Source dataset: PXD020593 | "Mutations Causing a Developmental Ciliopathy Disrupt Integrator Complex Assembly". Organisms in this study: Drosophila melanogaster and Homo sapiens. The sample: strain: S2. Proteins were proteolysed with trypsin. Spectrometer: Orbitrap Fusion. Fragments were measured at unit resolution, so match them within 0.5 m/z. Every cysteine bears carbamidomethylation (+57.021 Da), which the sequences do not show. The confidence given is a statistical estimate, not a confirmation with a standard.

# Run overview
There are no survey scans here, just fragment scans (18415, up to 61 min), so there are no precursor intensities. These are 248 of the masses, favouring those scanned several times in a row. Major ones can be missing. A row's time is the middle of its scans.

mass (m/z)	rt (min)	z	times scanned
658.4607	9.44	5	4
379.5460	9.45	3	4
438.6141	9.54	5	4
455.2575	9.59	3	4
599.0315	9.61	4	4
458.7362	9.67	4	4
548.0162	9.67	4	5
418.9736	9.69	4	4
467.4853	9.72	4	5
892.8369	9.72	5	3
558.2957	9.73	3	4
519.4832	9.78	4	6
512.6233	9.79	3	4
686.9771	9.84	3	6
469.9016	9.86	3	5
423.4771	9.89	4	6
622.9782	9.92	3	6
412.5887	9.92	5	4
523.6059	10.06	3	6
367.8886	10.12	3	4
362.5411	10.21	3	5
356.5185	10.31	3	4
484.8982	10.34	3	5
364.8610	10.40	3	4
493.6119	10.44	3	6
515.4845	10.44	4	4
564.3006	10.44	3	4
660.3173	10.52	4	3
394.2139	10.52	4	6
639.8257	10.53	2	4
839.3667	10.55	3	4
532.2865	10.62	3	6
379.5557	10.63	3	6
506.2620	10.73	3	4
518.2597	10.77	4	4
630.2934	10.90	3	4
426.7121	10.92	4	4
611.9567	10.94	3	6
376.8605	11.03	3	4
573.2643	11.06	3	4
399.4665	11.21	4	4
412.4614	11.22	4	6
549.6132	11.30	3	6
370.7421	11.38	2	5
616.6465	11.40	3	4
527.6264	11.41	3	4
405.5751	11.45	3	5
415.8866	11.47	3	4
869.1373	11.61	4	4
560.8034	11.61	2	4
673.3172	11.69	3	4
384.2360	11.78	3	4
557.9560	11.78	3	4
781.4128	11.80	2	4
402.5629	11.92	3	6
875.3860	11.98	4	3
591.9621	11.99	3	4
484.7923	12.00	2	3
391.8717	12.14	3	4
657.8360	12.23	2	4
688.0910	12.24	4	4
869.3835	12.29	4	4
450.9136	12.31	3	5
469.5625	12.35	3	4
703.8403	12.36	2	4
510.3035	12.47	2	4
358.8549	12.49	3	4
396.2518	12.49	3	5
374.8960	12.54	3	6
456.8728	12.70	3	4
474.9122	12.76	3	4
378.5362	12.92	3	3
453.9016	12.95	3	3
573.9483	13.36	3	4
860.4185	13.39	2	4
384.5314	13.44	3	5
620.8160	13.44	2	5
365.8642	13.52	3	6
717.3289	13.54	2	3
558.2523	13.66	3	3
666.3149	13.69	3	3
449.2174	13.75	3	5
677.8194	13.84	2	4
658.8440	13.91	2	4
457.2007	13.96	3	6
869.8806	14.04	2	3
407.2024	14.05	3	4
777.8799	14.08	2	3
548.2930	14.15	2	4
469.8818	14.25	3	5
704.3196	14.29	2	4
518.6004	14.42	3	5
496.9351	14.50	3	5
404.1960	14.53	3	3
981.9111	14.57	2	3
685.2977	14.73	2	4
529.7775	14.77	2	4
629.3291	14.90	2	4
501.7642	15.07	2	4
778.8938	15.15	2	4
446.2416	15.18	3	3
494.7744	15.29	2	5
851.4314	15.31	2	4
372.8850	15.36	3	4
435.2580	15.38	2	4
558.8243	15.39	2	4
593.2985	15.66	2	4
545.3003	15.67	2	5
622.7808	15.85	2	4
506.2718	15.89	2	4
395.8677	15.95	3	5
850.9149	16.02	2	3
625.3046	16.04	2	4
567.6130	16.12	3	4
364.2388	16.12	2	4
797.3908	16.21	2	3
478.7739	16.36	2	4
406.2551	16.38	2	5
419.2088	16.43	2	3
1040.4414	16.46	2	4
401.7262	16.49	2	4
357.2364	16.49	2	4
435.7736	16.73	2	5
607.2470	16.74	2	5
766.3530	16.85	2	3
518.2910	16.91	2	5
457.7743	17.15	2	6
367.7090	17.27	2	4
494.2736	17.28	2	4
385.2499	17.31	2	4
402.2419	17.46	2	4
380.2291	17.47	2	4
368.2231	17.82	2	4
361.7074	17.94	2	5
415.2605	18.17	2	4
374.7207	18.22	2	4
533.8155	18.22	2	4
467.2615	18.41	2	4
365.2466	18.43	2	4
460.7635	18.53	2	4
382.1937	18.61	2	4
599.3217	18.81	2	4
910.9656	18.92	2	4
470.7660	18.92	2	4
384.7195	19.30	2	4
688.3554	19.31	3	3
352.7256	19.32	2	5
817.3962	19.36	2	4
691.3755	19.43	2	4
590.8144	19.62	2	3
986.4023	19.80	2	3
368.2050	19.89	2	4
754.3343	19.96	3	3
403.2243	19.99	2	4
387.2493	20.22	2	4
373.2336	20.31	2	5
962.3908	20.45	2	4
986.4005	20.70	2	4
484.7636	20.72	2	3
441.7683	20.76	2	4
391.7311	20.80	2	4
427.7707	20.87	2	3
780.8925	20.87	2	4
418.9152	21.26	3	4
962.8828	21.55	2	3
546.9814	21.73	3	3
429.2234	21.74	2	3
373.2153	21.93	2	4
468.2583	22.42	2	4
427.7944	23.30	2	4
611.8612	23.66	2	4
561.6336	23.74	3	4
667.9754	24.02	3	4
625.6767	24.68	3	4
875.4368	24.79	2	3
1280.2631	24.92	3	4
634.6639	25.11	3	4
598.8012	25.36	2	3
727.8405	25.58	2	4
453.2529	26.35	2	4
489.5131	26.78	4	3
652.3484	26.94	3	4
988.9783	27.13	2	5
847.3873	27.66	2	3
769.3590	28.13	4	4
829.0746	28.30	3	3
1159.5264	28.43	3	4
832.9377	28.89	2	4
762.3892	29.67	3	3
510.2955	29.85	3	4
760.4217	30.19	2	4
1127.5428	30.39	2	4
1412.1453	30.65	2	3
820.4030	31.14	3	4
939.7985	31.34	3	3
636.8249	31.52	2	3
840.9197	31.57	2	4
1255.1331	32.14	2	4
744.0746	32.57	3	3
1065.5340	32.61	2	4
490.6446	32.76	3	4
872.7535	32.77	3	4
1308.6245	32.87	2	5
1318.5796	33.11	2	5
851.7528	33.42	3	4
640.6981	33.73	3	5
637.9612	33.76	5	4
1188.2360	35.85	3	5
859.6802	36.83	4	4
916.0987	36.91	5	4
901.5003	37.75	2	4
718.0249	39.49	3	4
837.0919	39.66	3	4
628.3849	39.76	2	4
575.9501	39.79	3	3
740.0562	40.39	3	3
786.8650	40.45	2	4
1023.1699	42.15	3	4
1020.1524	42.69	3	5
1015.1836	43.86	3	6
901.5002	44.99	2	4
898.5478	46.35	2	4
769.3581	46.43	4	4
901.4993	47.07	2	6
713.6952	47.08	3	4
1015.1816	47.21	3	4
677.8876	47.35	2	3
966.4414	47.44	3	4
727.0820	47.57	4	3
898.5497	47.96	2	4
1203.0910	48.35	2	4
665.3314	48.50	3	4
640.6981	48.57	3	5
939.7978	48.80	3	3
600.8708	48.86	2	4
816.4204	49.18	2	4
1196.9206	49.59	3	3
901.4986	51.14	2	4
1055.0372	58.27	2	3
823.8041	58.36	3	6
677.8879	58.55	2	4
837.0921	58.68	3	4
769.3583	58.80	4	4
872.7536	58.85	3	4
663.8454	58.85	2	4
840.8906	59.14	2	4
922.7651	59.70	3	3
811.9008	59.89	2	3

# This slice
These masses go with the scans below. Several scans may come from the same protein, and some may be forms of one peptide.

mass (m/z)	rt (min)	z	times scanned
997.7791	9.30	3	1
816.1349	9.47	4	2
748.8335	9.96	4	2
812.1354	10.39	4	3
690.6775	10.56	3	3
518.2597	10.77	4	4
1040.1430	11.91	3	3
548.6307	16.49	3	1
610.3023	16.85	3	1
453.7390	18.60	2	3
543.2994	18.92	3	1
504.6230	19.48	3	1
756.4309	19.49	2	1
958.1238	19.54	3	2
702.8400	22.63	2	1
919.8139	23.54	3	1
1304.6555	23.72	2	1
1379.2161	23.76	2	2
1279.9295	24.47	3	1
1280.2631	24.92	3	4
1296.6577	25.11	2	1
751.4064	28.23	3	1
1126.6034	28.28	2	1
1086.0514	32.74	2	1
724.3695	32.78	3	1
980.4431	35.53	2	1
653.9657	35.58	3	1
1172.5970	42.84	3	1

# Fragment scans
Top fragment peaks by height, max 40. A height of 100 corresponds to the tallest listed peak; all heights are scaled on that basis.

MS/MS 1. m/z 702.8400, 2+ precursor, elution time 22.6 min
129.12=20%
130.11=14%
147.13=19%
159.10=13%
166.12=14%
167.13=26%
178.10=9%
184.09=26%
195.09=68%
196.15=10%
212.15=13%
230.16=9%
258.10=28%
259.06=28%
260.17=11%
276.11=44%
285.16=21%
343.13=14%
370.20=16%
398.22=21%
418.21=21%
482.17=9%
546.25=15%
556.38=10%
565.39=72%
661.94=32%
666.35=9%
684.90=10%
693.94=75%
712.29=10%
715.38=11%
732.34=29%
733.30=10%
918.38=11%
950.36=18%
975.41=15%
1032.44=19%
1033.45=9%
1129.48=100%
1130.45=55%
Ranking:
1. QM[Oxidation]PGGWWQGTLK (prob. 98%)
Peak assignments: y_1-H2O at 129.12, y_1 at 147.13, immonium W at 159.10, b_2-H2O at 258.10, y_2 at 260.17, b_2 at 276.11, y_3-H2O at 343.13, y_4 at 418.21, y_5 at 546.25, y_10-H2O^2 at 556.38, y_10^2 at 565.39, prec-H2O^2 at 693.94, y_6-NH3 at 715.38, y_6 at 732.34, y_6+i at 733.30, y_7 at 918.38, y_8 at 975.41, y_9 at 1032.44, y_9+i at 1033.45, y_10 at 1129.48, y_10+i at 1130.45

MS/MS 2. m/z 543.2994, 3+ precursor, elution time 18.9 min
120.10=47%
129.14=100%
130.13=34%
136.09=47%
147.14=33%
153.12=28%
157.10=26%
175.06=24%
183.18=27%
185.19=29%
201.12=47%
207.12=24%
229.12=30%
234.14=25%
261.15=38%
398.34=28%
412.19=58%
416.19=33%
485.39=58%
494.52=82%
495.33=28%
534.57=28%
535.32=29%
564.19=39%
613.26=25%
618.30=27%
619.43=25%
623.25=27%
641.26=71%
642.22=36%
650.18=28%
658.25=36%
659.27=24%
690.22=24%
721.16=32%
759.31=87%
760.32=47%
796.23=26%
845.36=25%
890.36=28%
Ranking:
1. KTPTGGVPMTGNLLGGK (prob. 90%)
Peak assignments: y_1 at 147.14, y_3 at 261.15, y_10^2 at 494.52, a_7 at 613.26, b_7-H2O at 623.25, b_7 at 641.26, b_7+i at 642.22, y_7 at 658.25, y_8 at 759.31, y_8+i at 760.32, y_9 at 890.36

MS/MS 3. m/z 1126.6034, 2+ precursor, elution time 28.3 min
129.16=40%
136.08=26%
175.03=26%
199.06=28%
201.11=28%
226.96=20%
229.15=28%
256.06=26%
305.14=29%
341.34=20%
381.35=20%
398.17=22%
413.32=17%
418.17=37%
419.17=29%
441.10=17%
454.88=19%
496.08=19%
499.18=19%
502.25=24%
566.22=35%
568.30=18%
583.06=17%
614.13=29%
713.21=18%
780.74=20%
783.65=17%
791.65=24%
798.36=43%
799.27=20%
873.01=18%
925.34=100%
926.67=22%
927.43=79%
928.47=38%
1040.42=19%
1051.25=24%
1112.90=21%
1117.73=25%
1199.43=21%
Ranking:
1. VGVFPSNFVQHIEPSPVLASK (prob. 90%)
Peak assignments: a_2 or y_1-H2O at 129.16, b_3 at 256.06, y_3 at 305.14, y_4 at 418.17, y_5-H2O at 499.18, y_8 at 798.36, y_8+i at 799.27, y_17^2 at 925.34, y_9 at 927.43, y_9+i at 928.47, y_10 at 1040.42, prec-H2O^2 at 1117.73

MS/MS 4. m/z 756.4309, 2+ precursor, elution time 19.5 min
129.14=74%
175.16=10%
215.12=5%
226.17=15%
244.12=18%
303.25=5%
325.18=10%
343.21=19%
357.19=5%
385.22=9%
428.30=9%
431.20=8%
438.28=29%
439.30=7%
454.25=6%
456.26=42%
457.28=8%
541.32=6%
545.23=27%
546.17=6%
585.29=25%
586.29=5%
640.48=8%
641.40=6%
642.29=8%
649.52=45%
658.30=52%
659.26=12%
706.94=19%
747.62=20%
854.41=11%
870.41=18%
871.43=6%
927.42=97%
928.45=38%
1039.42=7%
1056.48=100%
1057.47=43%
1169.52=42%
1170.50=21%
Ranking:
1. VDKLEGLVLNQQR (prob. 99%)
Peak assignments: y_1 at 175.16, b_2 at 215.12, y_2 at 303.25, b_3-H2O at 325.18, b_3 at 343.21, a_4 at 428.30, y_3 at 431.20, b_4-H2O at 438.28, b_4 at 456.26, b_4+i at 457.28, b_10^2 at 541.32, y_4 at 545.23, y_4+i at 546.17, b_5 at 585.29, b_5+i at 586.29, y_11-H2O^2 at 640.48, b_6 at 642.29, y_11^2 at 649.52, y_5 at 658.30, y_5+i at 659.26, y_12^2 at 706.94, prec-H2O^2 at 747.62, b_8 at 854.41, y_7 at 870.41, y_7+i at 871.43, y_8 at 927.42, y_8+i at 928.45, y_9-NH3 at 1039.42, y_9 at 1056.48, y_9+i at 1057.47, y_10 at 1169.52, y_10+i at 1170.50

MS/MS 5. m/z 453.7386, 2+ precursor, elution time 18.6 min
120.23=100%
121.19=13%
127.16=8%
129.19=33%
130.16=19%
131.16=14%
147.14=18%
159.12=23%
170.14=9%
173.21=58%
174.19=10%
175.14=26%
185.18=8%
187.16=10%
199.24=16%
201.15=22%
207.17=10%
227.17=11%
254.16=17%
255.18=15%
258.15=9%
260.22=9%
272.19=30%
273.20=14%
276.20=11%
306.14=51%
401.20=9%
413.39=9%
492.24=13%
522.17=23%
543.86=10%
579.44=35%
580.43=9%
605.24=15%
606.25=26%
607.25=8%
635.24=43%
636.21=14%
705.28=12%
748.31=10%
Ranking:
1. ASILTDMR (prob. 99%)
Peak assignments: b_2 at 159.12, y_1 at 175.14, b_3-H2O at 254.16, b_3 at 272.19, y_2 at 306.14, y_4 at 522.17, y_5 at 635.24, y_5+i at 636.21, y_6 at 748.31

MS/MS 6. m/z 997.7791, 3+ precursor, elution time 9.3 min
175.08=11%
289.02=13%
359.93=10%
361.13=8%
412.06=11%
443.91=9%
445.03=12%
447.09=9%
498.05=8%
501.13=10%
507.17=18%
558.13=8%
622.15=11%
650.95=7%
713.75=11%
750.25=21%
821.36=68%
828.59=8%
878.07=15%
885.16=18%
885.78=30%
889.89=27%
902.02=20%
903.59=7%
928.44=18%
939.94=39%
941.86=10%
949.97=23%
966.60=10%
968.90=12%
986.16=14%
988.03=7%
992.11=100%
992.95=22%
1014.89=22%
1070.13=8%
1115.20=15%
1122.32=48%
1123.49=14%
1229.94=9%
Ranking:
1. SSNASSSQSQEEKPTSQLNNHQDASSSR (prob. 99%)
Peak assignments: y_1 at 175.08, b_3 at 289.02, b_4 at 359.93, b_5 at 447.09, y_9^2 at 501.13, y_5 at 507.17, y_10^2 at 558.13, y_6 at 622.15, y_7 at 750.25, y_15^2 at 821.36, y_24^3 at 878.07, y_16^2 at 885.78, y_25^3 at 902.02, y_26^3 or b_27^3 at 939.94, y_17^2 at 949.97, y_27^3 at 968.90, prec-H2O^3 at 992.11, y_18^2 at 1014.89, y_20^2 at 1122.32, y_22^2 at 1229.94

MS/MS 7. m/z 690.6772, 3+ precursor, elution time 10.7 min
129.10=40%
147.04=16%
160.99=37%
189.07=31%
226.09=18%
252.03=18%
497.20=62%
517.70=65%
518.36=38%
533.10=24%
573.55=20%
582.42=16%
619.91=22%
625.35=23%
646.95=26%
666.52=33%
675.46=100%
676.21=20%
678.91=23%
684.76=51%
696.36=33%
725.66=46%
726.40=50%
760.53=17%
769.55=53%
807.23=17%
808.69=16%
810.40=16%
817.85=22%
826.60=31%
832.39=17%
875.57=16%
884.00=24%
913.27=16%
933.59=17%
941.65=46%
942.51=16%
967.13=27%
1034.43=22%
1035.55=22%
Ranking:
1. TSDDNSTGEEPQLAKPKPR (prob. 99%)
Peak assignments: a_2 at 160.99, b_2 at 189.07, y_4 at 497.20, y_9^2 at 517.70, b_5 at 533.10, y_10^2 at 582.42, y_5 at 625.35, y_11^2 at 646.95, y_12^2 at 675.46, b_13-H2O^2 at 678.91, prec-H2O^3 at 684.76, y_6 at 696.36, y_13^2 at 726.40, y_14-H2O^2 at 760.53, y_14^2 at 769.55, y_15-NH3^2 or y_15-H2O^2 at 817.85, y_15^2 at 826.60, y_16^2 at 884.00, y_17^2 at 941.65, y_9 at 1034.43

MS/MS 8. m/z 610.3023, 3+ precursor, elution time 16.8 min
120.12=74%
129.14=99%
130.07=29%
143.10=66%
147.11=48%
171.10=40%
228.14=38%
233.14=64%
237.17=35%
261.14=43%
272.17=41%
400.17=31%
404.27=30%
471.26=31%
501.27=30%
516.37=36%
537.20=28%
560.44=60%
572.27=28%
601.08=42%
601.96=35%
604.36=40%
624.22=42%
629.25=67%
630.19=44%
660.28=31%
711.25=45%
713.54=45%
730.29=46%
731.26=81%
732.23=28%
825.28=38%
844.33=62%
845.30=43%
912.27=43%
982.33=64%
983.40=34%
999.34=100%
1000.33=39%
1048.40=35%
Ranking:
1. LFAAEQAVSSNSSSTTTK (prob. 99%)
Peak assignments: immonium F at 120.12, y_1 at 147.11, a_2 at 233.14, b_2 at 261.14, y_8-H2O^2 at 404.27, y_5 at 537.20, prec-H2O^3 at 604.36, y_6 at 624.22, b_6 at 660.28, y_7 at 711.25, b_7 at 731.26, b_7+i at 732.23, y_8 at 825.28, y_9 at 912.27, y_10 at 999.34, y_10+i at 1000.33

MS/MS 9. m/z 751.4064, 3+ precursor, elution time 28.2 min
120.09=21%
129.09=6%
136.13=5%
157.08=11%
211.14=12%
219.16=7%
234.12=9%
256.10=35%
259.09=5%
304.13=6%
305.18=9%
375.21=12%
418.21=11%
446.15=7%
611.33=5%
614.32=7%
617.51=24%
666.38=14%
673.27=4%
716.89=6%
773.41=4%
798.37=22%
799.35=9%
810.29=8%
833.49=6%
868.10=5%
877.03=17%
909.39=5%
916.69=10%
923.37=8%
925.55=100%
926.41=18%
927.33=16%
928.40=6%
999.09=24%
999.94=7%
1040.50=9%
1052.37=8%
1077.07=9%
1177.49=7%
The same neutral mass as scan 3, in a different charge state and at about the same time. Shared peaks include scan 3's b_3, y_3, y_4, y_8, y_10 and y_17^2.
Ranking:
1. VGVFPSNFVQHIEPSPVLASK (prob. 99%)
Peak assignments: immonium F at 120.09, b_2 at 157.08, y_2 at 234.12, b_3 at 256.10, y_5^2 at 259.09, y_3 at 305.18, a_4 at 375.21, y_4 at 418.21, y_6 at 614.32, y_17^3 at 617.51, y_18^3 at 666.38, a_7 at 673.27, y_8 at 798.37, y_8+i at 799.35, y_15^2 at 833.49, y_16^2 at 877.03, y_17^2 at 925.55, y_18^2 at 999.09, y_10 at 1040.50, y_20^2 at 1077.07, y_11 at 1177.49

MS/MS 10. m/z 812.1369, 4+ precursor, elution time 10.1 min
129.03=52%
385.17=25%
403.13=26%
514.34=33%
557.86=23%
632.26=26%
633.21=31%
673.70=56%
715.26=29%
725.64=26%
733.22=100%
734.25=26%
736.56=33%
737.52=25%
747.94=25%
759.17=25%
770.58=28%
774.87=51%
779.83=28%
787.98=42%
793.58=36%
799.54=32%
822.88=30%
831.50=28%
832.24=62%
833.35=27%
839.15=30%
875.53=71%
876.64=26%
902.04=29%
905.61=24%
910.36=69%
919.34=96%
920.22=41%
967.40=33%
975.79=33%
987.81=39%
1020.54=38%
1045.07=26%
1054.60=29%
Ranking:
1. KVSNTASTTSHMTTTNSSNSSTTSVTTQQQK (prob. 90%)
Peak assignments: y_1-H2O at 129.03, y_3-H2O at 385.17, y_3 at 403.13, b_11^2 at 557.86, y_5 at 632.26, b_13^2 at 673.70, y_6-H2O or b_14-H2O^2 at 715.26, y_6 at 733.22, y_6+i at 734.25, b_15^2 at 774.87, b_16-H2O^2 at 822.88, y_7 at 832.24, y_7+i at 833.35, b_17^2 at 875.53, y_8 at 919.34, y_8+i at 920.22, b_19^2 at 975.79, y_9 at 1020.54

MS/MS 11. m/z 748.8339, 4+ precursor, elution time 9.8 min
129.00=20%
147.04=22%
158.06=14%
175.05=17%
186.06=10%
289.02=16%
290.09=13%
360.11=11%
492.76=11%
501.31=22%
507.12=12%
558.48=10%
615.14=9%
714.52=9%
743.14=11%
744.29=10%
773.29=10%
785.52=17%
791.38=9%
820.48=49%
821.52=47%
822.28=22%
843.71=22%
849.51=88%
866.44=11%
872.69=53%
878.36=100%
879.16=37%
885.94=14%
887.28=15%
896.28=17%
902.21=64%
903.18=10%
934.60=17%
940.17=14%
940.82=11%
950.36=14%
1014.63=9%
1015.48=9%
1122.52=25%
Relative to scan 6, the neutral mass is about 0.99 Da heavier. Shared peaks include scan 6's b_4, y_5, y_9^2, y_16^2, y_17^2, y_20^2, y_24^3 and y_25^3.
Ranking:
1. SSNASSSQSQEEKPTSQLN[Deamidated]NHQDASSSR (prob. 60%)
2. SSNASSSQSQEEKPTSQLNN[Deamidated]HQDASSSR (prob. 25%)
3. SSNASSSQSQEEKPTSQ[Deamidated]LNNHQDASSSR (prob. 10%)
These differ only in where the modification sits.
Peak assignments (best match): a_2 at 147.04, y_1-NH3 at 158.06, b_3 at 289.02, b_4 at 360.11, y_9^2 at 501.31, y_5 at 507.12, y_11^2 at 615.14, y_14^2 at 773.29, y_21^3 or b_22^3 at 791.38, y_22^3 at 820.48, y_23^3 at 849.51, y_24^3 at 878.36, y_16^2 at 885.94, y_8 at 887.28, y_25^3 at 902.21, y_26^3 or b_27^3 at 940.17, y_17^2 at 950.36, y_20^2 at 1122.52

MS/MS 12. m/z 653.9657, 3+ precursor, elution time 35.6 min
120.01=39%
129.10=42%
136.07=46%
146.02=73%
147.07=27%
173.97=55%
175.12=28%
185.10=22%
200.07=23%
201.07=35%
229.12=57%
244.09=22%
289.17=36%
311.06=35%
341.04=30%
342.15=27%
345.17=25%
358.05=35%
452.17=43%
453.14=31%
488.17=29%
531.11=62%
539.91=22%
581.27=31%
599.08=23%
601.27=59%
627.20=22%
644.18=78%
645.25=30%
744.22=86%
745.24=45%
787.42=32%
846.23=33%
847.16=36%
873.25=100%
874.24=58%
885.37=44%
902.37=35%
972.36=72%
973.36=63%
Ranking:
1. [Acetyl]-MENNICAIVEYEYAAK (prob. 99%)
Peak assignments: immonium Y at 136.07, a_1 at 146.02, y_1 at 147.07, b_1 at 173.97, y_2-H2O at 200.07, y_3 at 289.17, y_4 at 452.17, b_4 at 531.11, y_5 at 581.27, b_5-NH3 at 627.20, b_5 at 644.18, b_5+i at 645.25, y_6 at 744.22, y_6+i at 745.24, y_7 at 873.25, y_7+i at 874.24, y_8 at 972.36

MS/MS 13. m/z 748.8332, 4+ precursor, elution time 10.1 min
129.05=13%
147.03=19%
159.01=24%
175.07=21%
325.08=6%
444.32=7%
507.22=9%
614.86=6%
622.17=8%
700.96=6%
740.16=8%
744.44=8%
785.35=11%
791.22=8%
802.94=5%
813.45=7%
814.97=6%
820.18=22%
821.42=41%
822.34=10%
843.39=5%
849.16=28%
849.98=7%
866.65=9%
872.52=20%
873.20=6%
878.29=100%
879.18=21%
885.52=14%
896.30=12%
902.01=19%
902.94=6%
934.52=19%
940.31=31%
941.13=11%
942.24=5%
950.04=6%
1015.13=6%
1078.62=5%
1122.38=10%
Compared with scan 6, the neutral mass is about 0.99 Da heavier. Shared peaks include that scan's y_5, y_15^2, y_16^2, y_17^2, y_24^3 and y_25^3.
Ranking:
1. SSN[Deamidated]ASSSQSQEEKPTSQLNNHQDASSSR (prob. 50%)
2. SSNASSSQSQ[Deamidated]EEKPTSQLNNHQDASSSR (prob. 15%)
3. SSNASSSQ[Deamidated]SQEEKPTSQLNNHQDASSSR (prob. 10%)
These differ only in where the modification sits.
Peak assignments (best match): a_2 at 147.03, y_1 or b_2 at 175.07, y_8^2 at 444.32, y_5 at 507.22, y_11^2 at 614.86, prec-H2O^4 at 744.44, y_21^3 or b_22^3 at 791.22, y_22^3 or b_9-NH3 at 820.18, y_15^2 at 821.42, y_23^3 at 849.16, y_24^3 at 878.29, y_16^2 at 885.52, y_25^3 at 902.01, y_26^3 or b_27^3 at 940.31, y_17^2 at 950.04, y_19^2 at 1078.62, y_20^2 or b_21^2 at 1122.38

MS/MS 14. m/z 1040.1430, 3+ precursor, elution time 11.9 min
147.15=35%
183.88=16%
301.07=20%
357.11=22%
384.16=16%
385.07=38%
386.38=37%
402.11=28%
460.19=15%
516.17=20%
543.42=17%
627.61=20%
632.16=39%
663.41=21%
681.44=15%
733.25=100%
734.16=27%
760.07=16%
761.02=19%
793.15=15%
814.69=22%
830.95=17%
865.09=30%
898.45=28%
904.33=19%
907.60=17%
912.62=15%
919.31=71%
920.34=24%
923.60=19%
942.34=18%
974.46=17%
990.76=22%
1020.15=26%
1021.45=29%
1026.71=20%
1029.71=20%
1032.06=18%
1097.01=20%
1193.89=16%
Ranking:
1. VSNTASTTSHMTTTNSSN[Deamidated]SSTTSVTTQQQK (prob. 30%)
2. VSNTASTTSHMTTTN[Deamidated]SSNSSTTSVTTQQQK (prob. 25%)
3. VSNTASTTSHMTTTNSSNSSTTSVTTQQQK with an M+1 precursor (prob. 10%)
Peak assignments (best match): y_1 at 147.15, b_3 at 301.07, b_4-H2O at 384.16, y_3-H2O or b_4-NH3 at 385.07, b_4 at 402.11, y_8^2 at 460.19, y_5 at 632.16, y_6 at 733.25, y_6+i at 734.16, y_15^2 at 793.15, b_18^2 at 912.62, y_8 at 919.31, y_8+i at 920.34, b_20-NH3^2 or b_20-H2O^2 at 990.76, b_24^2 at 1193.89

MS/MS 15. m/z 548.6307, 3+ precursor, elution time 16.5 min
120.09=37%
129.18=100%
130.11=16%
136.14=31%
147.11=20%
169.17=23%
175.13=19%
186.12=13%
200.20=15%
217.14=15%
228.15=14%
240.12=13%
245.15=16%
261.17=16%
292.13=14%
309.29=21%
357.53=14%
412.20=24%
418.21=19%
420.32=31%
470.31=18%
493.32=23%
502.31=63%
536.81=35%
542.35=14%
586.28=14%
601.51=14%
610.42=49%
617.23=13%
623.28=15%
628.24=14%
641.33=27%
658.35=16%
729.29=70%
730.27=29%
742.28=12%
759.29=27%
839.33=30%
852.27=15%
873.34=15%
Against scan 2, this peptide measures about 15.99 Da heavier. Shared peaks include that scan's b_7, y_1, y_3, y_7 and y_8. Moved by the same mass, divided by the ion's charge: that scan's y_10^2 to 502.31.
Ranking:
1. KTPTGGVPM[Oxidation]TGNLLGGK (prob. 90%)
Peak assignments: y_1 at 147.11, y_2-H2O at 186.12, y_3 at 261.17, y_5-NH3 at 470.31, y_10^2 at 502.31, b_6 at 542.35, b_7-H2O at 623.28, b_7 at 641.33, y_7 at 658.35, y_8 at 759.29

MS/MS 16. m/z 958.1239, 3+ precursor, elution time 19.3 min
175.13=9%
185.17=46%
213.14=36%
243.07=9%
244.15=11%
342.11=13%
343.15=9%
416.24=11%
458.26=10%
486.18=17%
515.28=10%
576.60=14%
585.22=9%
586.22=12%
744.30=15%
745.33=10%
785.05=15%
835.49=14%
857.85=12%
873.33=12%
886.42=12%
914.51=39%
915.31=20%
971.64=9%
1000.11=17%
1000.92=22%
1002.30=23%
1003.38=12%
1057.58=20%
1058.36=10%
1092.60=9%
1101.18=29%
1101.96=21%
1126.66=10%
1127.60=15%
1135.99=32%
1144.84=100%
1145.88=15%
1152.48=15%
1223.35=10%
Ranking:
1. VLESGVSSN[Deamidated]GNGTTGSGDHIEEGTAVQLR (prob. 55%)
2. VLESGVSSNGN[Deamidated]GTTGSGDHIEEGTAVQLR (prob. 40%)
These differ only in where the modification sits.
Peak assignments (best match): y_1 at 175.13, a_2 at 185.17, b_2 at 213.14, b_3 at 342.11, y_3 at 416.24, b_5 at 486.18, y_4 at 515.28, b_6 at 585.22, y_5 at 586.22, y_7 at 744.30, y_15^2 at 785.05, y_16^2 at 835.49, y_8 at 873.33, y_17^2 at 886.42, y_18^2 at 914.51, y_19^2 at 971.64, y_20^2 at 1000.11, b_21^2 at 1000.92, y_9 at 1002.30, y_9+i at 1003.38, y_21^2 at 1057.58, y_22^2 at 1101.18, y_23^2 at 1144.84

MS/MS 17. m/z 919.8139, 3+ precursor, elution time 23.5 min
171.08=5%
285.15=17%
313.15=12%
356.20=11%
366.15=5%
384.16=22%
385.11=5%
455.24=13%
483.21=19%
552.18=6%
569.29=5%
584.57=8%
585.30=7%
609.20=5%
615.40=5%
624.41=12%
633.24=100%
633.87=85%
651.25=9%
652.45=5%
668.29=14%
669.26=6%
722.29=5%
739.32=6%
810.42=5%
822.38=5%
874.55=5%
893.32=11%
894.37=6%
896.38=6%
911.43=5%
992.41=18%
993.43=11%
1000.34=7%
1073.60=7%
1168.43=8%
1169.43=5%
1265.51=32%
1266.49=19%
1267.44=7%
Ranking:
1. AVNVANVAATVPTGGAVPPASTSTSTSTTK (prob. 99%)
Peak assignments: b_2 at 171.08, b_3 at 285.15, y_6^2 at 313.15, a_4 at 356.20, b_4-H2O at 366.15, b_4 at 384.16, b_4+i at 385.11, b_5 at 455.24, b_6-NH3 at 552.18, b_6 at 569.29, y_12^2 at 584.57, y_6 at 624.41, y_13^2 or b_14^2 at 633.24, b_7-NH3 at 651.25, b_7 at 668.29, b_7+i at 669.26, b_8-NH3 at 722.29, b_8 at 739.32, b_9 at 810.42, y_19^2 at 874.55, b_10-H2O at 893.32, y_9-NH3 at 896.38, b_10 at 911.43, b_11-H2O at 992.41, b_11-H2O+i at 993.43, y_10 at 1000.34, y_12 at 1168.43, y_12+i at 1169.43, y_13 or b_14 at 1265.51

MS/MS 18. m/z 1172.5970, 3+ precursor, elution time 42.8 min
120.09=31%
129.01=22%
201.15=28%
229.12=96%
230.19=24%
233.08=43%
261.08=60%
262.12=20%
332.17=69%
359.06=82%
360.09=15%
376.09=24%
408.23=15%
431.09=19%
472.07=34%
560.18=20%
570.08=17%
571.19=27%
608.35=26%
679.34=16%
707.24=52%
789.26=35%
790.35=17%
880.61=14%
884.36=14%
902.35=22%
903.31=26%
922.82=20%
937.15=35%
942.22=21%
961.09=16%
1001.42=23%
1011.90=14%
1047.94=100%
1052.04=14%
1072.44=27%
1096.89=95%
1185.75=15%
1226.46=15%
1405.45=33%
Ranking:
1. VEFPYAPQNDDELELKVDDIIAVISTELPDK (prob. 90%)
Peak assignments: immonium F at 120.09, y_1-H2O at 129.01, b_2 at 229.12, y_3 at 359.06, y_3+i at 360.09, b_3 at 376.09, y_4 at 472.07, b_6 at 707.24, y_7 at 789.26, y_7+i at 790.35, b_15^2 at 880.61, y_8-H2O at 884.36, y_8 at 902.35, y_25^3 at 937.15, y_26^3 at 961.09, y_9 at 1001.42, b_18^2 at 1052.04, y_10 at 1072.44, y_29^3 at 1096.89, y_11 at 1185.75, b_12 at 1405.45

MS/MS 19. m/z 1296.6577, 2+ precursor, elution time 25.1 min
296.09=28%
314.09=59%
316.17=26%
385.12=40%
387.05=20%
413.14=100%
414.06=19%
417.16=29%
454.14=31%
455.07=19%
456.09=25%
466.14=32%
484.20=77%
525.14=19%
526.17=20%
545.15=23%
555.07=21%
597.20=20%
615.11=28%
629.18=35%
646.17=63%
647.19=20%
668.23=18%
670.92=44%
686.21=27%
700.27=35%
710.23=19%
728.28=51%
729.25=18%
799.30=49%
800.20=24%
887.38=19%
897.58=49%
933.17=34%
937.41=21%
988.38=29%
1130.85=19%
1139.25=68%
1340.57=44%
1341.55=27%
Ranking:
1. MLAPSEVAPINEPPSATQITQNQR (prob. 90%)
Peak assignments: b_3 at 316.17, a_4 at 385.12, b_4 at 413.14, b_4+i at 414.06, y_3 at 417.16, y_4 at 545.15, b_6 at 629.18, y_5 at 646.17, y_5+i at 647.19, y_12^2 at 670.92, a_7 at 700.27, b_7-H2O at 710.23, b_7 at 728.28, b_7+i at 729.25, b_8 at 799.30, b_8+i at 800.20, y_7 at 887.38, y_16^2 at 897.58, y_17^2 at 933.17, y_8 at 988.38, y_21^2 at 1139.25, y_12 at 1340.57, y_12+i at 1341.55

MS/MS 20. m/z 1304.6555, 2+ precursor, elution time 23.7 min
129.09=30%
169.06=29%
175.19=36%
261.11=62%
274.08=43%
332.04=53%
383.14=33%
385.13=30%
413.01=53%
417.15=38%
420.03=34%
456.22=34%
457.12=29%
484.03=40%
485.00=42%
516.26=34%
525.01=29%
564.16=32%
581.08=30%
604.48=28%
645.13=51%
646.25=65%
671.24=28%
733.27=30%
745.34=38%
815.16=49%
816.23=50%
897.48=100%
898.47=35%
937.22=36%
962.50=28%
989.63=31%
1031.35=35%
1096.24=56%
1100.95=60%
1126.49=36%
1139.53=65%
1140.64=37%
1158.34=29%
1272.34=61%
Compared with scan 19, the neutral mass is about 16.00 Da heavier. Shared peaks include scan 19's y_3, y_5, y_12^2 and y_16^2. Moved by the same mass: that scan's b_3 to 332.04, b_6 to 645.13, b_8 to 815.16.
Ranking:
1. M[Oxidation]LAPSEVAPINEPPSATQITQNQR (prob. 90%)
Peak assignments: y_1 at 175.19, b_2 at 261.11, b_3 at 332.04, y_3 at 417.15, b_5 at 516.26, b_6 at 645.13, y_5 at 646.25, y_12^2 at 671.24, b_8 at 815.16, y_16^2 at 897.48, b_11 at 1139.53, b_11+i at 1140.64

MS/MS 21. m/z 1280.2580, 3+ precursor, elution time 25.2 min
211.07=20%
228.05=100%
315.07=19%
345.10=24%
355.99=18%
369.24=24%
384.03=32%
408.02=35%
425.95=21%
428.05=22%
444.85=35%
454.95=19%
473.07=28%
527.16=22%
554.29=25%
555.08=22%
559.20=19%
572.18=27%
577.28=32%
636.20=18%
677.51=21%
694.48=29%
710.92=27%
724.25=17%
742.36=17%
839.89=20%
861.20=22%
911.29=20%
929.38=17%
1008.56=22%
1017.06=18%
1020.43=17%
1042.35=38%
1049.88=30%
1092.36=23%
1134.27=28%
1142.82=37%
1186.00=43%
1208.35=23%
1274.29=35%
Ranking:
1. VQSSAVTSSMFVEN[Deamidated]STTSSSVITSSSHTTTNDAIMSR (prob. 75%)
Peak assignments: b_2-NH3 at 211.07, b_2 at 228.05, b_3 at 315.07, b_4-H2O at 384.03, b_5 at 473.07, y_5-H2O at 559.20, b_6 at 572.18, y_5 at 577.28, y_13^2 at 710.92, b_8-H2O at 742.36, y_9 at 1008.56, y_21^2 or y_10-NH3 at 1092.36, y_22^2 at 1142.82, y_23^2 at 1186.00, prec-H2O^3 at 1274.29

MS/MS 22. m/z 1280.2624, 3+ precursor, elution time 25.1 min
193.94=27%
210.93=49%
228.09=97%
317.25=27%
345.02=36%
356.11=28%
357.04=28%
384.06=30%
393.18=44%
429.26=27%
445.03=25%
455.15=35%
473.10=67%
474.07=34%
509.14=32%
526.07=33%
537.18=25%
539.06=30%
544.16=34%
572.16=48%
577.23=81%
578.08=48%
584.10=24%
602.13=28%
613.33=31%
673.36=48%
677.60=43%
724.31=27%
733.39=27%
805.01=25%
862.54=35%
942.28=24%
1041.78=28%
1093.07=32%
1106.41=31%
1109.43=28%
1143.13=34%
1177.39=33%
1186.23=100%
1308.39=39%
Ranking:
1. VQSSAVTSSMFVEN[Deamidated]STTSSSVITSSSHTTTNDAIMSR (prob. 35%)
2. VQSSAVTSSMFVENSTTSSSVITSSSHTTTNDAIMSR with an M+1 precursor (prob. 5%)
Peak assignments (best match): b_2 at 228.09, b_4-H2O at 384.06, y_3 at 393.18, b_5-H2O at 455.15, b_5 at 473.10, b_6 at 572.16, y_5 at 577.23, b_7 at 673.36, y_15^2 at 805.01, y_20^2 at 1041.78, y_10 at 1109.43, y_23^2 at 1186.23, y_25^2 at 1308.39

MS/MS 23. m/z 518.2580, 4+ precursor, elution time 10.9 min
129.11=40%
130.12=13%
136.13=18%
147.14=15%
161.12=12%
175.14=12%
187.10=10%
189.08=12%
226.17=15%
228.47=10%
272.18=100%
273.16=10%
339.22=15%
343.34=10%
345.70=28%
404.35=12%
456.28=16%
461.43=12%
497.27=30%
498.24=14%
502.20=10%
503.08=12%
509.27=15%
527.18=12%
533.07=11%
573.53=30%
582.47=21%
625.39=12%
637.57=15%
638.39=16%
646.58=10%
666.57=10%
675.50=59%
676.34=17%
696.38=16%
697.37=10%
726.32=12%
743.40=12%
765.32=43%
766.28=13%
Same neutral mass as scan 7, in a different charge state and at about the same time. Shared peaks include scan 7's b_2, b_5, y_4, y_5, y_6, y_10^2 and y_12^2.
Ranking:
1. TSDDNSTGEEPQLAKPKPR (prob. 99%)
Peak assignments: a_2 at 161.12, y_1 at 175.14, b_2 at 189.08, y_2 at 272.18, y_4 at 497.27, b_5 at 533.07, y_10-H2O^2 at 573.53, y_10^2 at 582.47, y_5 at 625.39, y_12^2 at 675.50, y_6 at 696.38

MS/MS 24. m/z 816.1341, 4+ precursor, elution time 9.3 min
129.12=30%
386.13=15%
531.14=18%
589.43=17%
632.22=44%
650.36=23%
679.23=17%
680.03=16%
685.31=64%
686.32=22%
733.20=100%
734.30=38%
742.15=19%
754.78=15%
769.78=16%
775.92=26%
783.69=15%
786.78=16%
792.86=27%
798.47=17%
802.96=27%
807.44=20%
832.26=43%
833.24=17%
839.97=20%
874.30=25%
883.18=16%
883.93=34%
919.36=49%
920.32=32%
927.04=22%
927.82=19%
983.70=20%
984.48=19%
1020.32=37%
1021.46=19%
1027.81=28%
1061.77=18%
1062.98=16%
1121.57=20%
Against scan 10, the neutral mass is about 15.99 Da heavier. The peaks in common include that scan's y_5, y_6, y_7, y_8 and y_9. Moved by the same mass, divided by the ion's charge: scan 10's b_17^2 to 883.18, b_19^2 to 983.70.
Ranking:
1. KVSNTASTTSHM[Oxidation]TTTNSSNSSTTSVTTQQQK (prob. 90%)
Peak assignments: y_3-NH3 or b_8-H2O^2 at 386.13, y_4 at 531.14, b_17^3 at 589.43, y_5 at 632.22, b_20^3 at 685.31, y_6 at 733.20, y_6+i at 734.30, y_15^2 at 792.86, y_7 at 832.26, y_7+i at 833.24, b_16^2 at 839.97, b_17-H2O^2 at 874.30, b_17^2 at 883.18, y_8 at 919.36, y_8+i at 920.32, b_18^2 at 927.04, b_19^2 at 983.70, y_9 at 1020.32, y_9+i at 1021.46, b_20^2 at 1027.81, b_21-H2O^2 at 1061.77, y_10 or b_22^2 at 1121.57

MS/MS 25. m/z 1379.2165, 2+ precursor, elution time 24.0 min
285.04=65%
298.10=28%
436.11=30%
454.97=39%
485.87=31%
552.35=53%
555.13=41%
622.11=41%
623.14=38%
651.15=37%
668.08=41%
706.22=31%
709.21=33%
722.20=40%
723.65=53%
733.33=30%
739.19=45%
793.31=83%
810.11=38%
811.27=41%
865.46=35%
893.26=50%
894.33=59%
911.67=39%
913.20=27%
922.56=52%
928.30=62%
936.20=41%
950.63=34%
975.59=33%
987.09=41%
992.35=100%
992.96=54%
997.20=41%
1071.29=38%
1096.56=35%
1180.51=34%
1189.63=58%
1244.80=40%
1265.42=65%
Same neutral mass as scan 17, in a different charge state and at about the same time. The peaks in common include that scan's b_3, b_5, b_7, b_8 and b_9.
Ranking:
1. AVNVANVAATVPTGGAVPPASTSTSTSTTK (prob. 90%)
Peak assignments: b_3 at 285.04, y_4 at 436.11, b_5 at 454.97, b_7-NH3 at 651.15, b_7 at 668.08, b_8-NH3 at 722.20, b_8 at 739.19, b_9-NH3 at 793.31, b_9 at 810.11, b_10-H2O at 893.26, b_10-NH3 at 894.33, y_9 at 913.20, b_11-H2O at 992.35, y_11 at 1071.29, y_13 or b_14 at 1265.42

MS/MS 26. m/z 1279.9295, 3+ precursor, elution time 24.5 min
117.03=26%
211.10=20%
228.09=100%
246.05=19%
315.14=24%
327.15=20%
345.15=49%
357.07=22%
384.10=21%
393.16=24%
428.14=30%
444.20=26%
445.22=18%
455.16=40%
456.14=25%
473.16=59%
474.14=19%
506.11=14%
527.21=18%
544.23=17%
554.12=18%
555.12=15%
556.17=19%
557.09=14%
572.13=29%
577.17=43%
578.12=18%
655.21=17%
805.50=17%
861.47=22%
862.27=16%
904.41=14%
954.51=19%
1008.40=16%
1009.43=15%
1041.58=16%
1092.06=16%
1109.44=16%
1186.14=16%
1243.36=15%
Ranking:
1. VQSSAVTSSMFVENSTTSSSVITSSSHTTTNDAIMSR (prob. 90%)
Peak assignments: b_2-NH3 at 211.10, b_2 at 228.09, b_3 at 315.14, b_4-H2O at 384.10, y_3 at 393.16, b_5-H2O at 455.16, b_5 at 473.16, b_5+i at 474.14, y_4 at 506.11, a_6 at 544.23, b_6 at 572.13, y_5 at 577.17, y_5+i at 578.12, b_7-H2O at 655.21, y_16^2 at 861.47, y_18^2 at 954.51, y_9 at 1008.40, y_20^2 at 1041.58, y_21^2 at 1092.06, y_10 at 1109.44, y_23^2 at 1186.14, y_24^2 at 1243.36

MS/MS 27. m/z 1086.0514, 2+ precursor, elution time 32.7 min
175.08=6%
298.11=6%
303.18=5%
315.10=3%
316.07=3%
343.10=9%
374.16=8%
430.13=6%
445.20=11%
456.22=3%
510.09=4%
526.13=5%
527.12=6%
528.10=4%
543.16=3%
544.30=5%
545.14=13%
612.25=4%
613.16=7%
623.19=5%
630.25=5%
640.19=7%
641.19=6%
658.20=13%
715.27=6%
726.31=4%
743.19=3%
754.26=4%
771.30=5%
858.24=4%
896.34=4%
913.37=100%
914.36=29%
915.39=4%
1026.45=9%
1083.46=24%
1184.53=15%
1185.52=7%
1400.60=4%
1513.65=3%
Ranking:
1. DSLNDILSETGLPTGNVAAQR (prob. 95%)
Peak assignments: b_3-H2O at 298.11, y_2 at 303.18, b_3 at 316.07, y_3 at 374.16, b_4 at 430.13, y_4 at 445.20, y_5-H2O at 526.13, b_5-H2O at 527.12, y_5 at 544.30, b_5 at 545.14, a_6 at 630.25, b_6-H2O at 640.19, b_6 or y_6 at 658.20, y_7 at 715.27, a_7 at 743.19, b_7-NH3 at 754.26, b_7 at 771.30, b_8 at 858.24, y_9-NH3 at 896.34, y_9 at 913.37, y_9+i at 914.36, y_10 at 1026.45, y_11 at 1083.46, y_12 at 1184.53, y_12+i at 1185.52, y_14 at 1400.60

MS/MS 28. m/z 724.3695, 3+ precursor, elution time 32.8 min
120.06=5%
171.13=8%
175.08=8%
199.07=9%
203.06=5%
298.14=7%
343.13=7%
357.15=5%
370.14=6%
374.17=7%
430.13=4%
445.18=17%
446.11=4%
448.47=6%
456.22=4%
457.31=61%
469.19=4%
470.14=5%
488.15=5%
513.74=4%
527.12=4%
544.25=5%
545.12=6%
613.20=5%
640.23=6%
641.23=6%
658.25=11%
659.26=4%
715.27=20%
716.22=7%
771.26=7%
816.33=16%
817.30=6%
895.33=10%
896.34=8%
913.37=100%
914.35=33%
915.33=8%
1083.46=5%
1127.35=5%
The same neutral mass as scan 27, at another charge and at about the same time. Recurring here: that scan's b_5, b_7, y_3, y_4, y_5, y_7, y_9 and y_11.
Ranking:
1. DSLNDILSETGLPTGNVAAQR (prob. 99%)
Peak assignments: y_1 at 175.08, b_2 at 203.06, b_3-H2O at 298.14, y_3-NH3 at 357.15, y_3 at 374.17, b_4 at 430.13, y_4 at 445.18, y_4+i at 446.11, y_9^2 at 457.31, y_10^2 at 513.74, y_5 at 544.25, b_5 at 545.12, y_6 or b_6 at 658.25, y_7 at 715.27, y_7+i at 716.22, b_7 at 771.26, y_8 at 816.33, y_8+i at 817.30, y_9-H2O at 895.33, y_9 at 913.37, y_9+i at 914.35, y_11 at 1083.46, b_11-H2O at 1127.35

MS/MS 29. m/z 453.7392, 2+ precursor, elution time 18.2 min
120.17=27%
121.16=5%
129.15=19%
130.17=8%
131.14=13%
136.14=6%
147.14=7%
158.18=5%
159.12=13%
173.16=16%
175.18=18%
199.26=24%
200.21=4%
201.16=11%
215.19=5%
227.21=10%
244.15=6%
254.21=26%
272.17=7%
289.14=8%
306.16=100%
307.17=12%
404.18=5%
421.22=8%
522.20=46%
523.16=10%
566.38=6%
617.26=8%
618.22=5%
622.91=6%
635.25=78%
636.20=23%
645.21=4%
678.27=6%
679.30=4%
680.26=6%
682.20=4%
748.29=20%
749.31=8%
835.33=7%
Same precursor as scan 5 and at about the same time. Recurring here: scan 5's b_2, b_3, y_1, y_2, y_4, y_5 and y_6.
Ranking:
1. ASILTDMR (prob. 99%)
Peak assignments: a_2 at 131.14, y_1-NH3 at 158.18, b_2 at 159.12, y_1 at 175.18, a_3 at 244.15, b_3-H2O at 254.21, b_3 at 272.17, y_2-NH3 at 289.14, y_2 at 306.16, y_3-NH3 at 404.18, y_3 at 421.22, y_4 at 522.20, y_4+i at 523.16, y_5-H2O at 617.26, y_5 at 635.25, y_5+i at 636.20, y_6 at 748.29, y_6+i at 749.31, y_7 at 835.33

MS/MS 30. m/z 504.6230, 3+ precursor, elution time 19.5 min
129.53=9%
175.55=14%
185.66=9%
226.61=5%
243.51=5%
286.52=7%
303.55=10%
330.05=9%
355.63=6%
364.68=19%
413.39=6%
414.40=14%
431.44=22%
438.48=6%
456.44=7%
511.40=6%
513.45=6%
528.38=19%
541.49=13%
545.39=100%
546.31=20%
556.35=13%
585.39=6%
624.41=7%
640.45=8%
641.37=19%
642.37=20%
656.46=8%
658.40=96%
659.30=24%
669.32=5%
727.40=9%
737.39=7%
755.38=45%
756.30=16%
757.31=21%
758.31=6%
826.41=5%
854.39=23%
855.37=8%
The same neutral mass as scan 4, at another charge and at about the same time. Shared peaks include that scan's b_4, b_6, b_8, b_10^2, y_3, y_4 and y_5.
Ranking:
1. VDKLEGLVLNQQR (prob. 99%)
Peak assignments: y_5^2 at 330.05, y_3-H2O at 413.39, y_3 at 431.44, b_4 at 456.44, y_4-NH3 at 528.38, b_10^2 at 541.49, y_4 at 545.39, y_4+i at 546.31, b_6-H2O at 624.41, y_5-H2O or y_11-H2O^2 at 640.45, y_5-NH3 at 641.37, b_6 at 642.37, y_5 at 658.40, y_5+i at 659.30, b_12^2 at 669.32, b_7-H2O at 737.39, b_7 at 755.38, b_7+i at 756.30, y_6 at 757.31, y_6+i at 758.31, b_8 at 854.39, b_8+i at 855.37

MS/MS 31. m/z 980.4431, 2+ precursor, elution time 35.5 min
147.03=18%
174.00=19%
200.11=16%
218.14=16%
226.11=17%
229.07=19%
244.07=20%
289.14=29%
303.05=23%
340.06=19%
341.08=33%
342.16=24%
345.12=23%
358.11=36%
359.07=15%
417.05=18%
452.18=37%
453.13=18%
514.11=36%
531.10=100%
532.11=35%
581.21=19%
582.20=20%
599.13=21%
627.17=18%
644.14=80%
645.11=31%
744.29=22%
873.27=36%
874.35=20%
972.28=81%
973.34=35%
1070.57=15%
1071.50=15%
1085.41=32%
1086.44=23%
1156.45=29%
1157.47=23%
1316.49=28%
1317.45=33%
The same neutral mass as scan 12, at another charge and at about the same time. Shared peaks include scan 12's b_5, y_1, y_3, y_4, y_5, y_6, y_7 and y_8.
Ranking:
1. [Acetyl]-MENNICAIVEYEYAAK (prob. 99%)
Peak assignments: y_1 at 147.03, b_1 at 174.00, y_2-H2O at 200.11, y_2 at 218.14, y_3 at 289.14, b_2 at 303.05, b_3 at 417.05, y_4 at 452.18, b_4-NH3 at 514.11, b_4 at 531.10, b_4+i at 532.11, y_5 at 581.21, b_5-NH3 at 627.17, b_5 at 644.14, b_5+i at 645.11, y_6 at 744.29, y_7 at 873.27, y_7+i at 874.35, y_8 at 972.28, y_8+i at 973.34, y_9 at 1085.41, y_9+i at 1086.44, y_10 at 1156.45, y_10+i at 1157.47, y_11 at 1316.49

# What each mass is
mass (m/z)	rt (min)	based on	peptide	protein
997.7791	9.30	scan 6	SSNASSSQSQEEKPTSQLNNHQDASSSR	cindr
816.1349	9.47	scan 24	KVSNTASTTSHM[Oxidation]TTTNSSNSSTTSVTTQQQK	cindr
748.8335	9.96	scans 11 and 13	SSNASSSQSQEEKPTSQLN[Deamidated]NHQDASSSR (site uncertain)	cindr
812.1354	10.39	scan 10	KVSNTASTTSHMTTTNSSNSSTTSVTTQQQK	cindr
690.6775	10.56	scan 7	TSDDNSTGEEPQLAKPKPR	cindr
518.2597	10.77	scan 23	TSDDNSTGEEPQLAKPKPR	cindr
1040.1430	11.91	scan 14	VSNTASTTSHMTTTNSSN[Deamidated]SSTTSVTTQQQK (only a guess)	cindr, if the peptide is right
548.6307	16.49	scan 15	KTPTGGVPM[Oxidation]TGNLLGGK	cindr
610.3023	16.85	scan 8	LFAAEQAVSSNSSSTTTK	cindr
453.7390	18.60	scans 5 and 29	ASILTDMR	cindr
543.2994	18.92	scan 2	KTPTGGVPMTGNLLGGK	cindr
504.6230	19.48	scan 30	VDKLEGLVLNQQR	cindr
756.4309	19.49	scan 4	VDKLEGLVLNQQR	cindr
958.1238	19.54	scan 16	VLESGVSSN[Deamidated]GNGTTGSGDHIEEGTAVQLR (site uncertain)	cindr
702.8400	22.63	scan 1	QM[Oxidation]PGGWWQGTLK	cindr
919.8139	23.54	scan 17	AVNVANVAATVPTGGAVPPASTSTSTSTTK	cindr
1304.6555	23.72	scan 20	M[Oxidation]LAPSEVAPINEPPSATQITQNQR	cindr
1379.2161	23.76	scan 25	AVNVANVAATVPTGGAVPPASTSTSTSTTK	cindr
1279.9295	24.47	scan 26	VQSSAVTSSMFVENSTTSSSVITSSSHTTTNDAIMSR	cindr
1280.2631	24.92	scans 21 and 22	VQSSAVTSSMFVEN[Deamidated]STTSSSVITSSSHTTTNDAIMSR (uncertain)	cindr, if the peptide is right
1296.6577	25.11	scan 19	MLAPSEVAPINEPPSATQITQNQR	cindr
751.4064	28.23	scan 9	VGVFPSNFVQHIEPSPVLASK	cindr
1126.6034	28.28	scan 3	VGVFPSNFVQHIEPSPVLASK	cindr
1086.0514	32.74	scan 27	DSLNDILSETGLPTGNVAAQR	cindr
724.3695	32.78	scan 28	DSLNDILSETGLPTGNVAAQR	cindr
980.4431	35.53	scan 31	[Acetyl]-MENNICAIVEYEYAAK	cindr
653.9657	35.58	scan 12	[Acetyl]-MENNICAIVEYEYAAK	cindr
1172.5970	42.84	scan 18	VEFPYAPQNDDELELKVDDIIAVISTELPDK	cindr

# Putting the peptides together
- Scans 1, 2, 3, 4, 5, 6, 7, 8, 9, 10, 11, 12, 15, 16, 17, 18, 19, 20, 23, 24, 25, 26, 27, 28, 29, 30 and 31: 16 peptides of SD08724p (cindr, Q7YU85). These scans cover residues 1-16, 34-45, 60-88, 139-159, 177-206, 258-288, 309-363, 409-429, 508-524, 586-593, 649-667, 708-762, 800-827 and 835-847 of its 880 residues. Scans 13, 14, 21 and 22 may belong here too.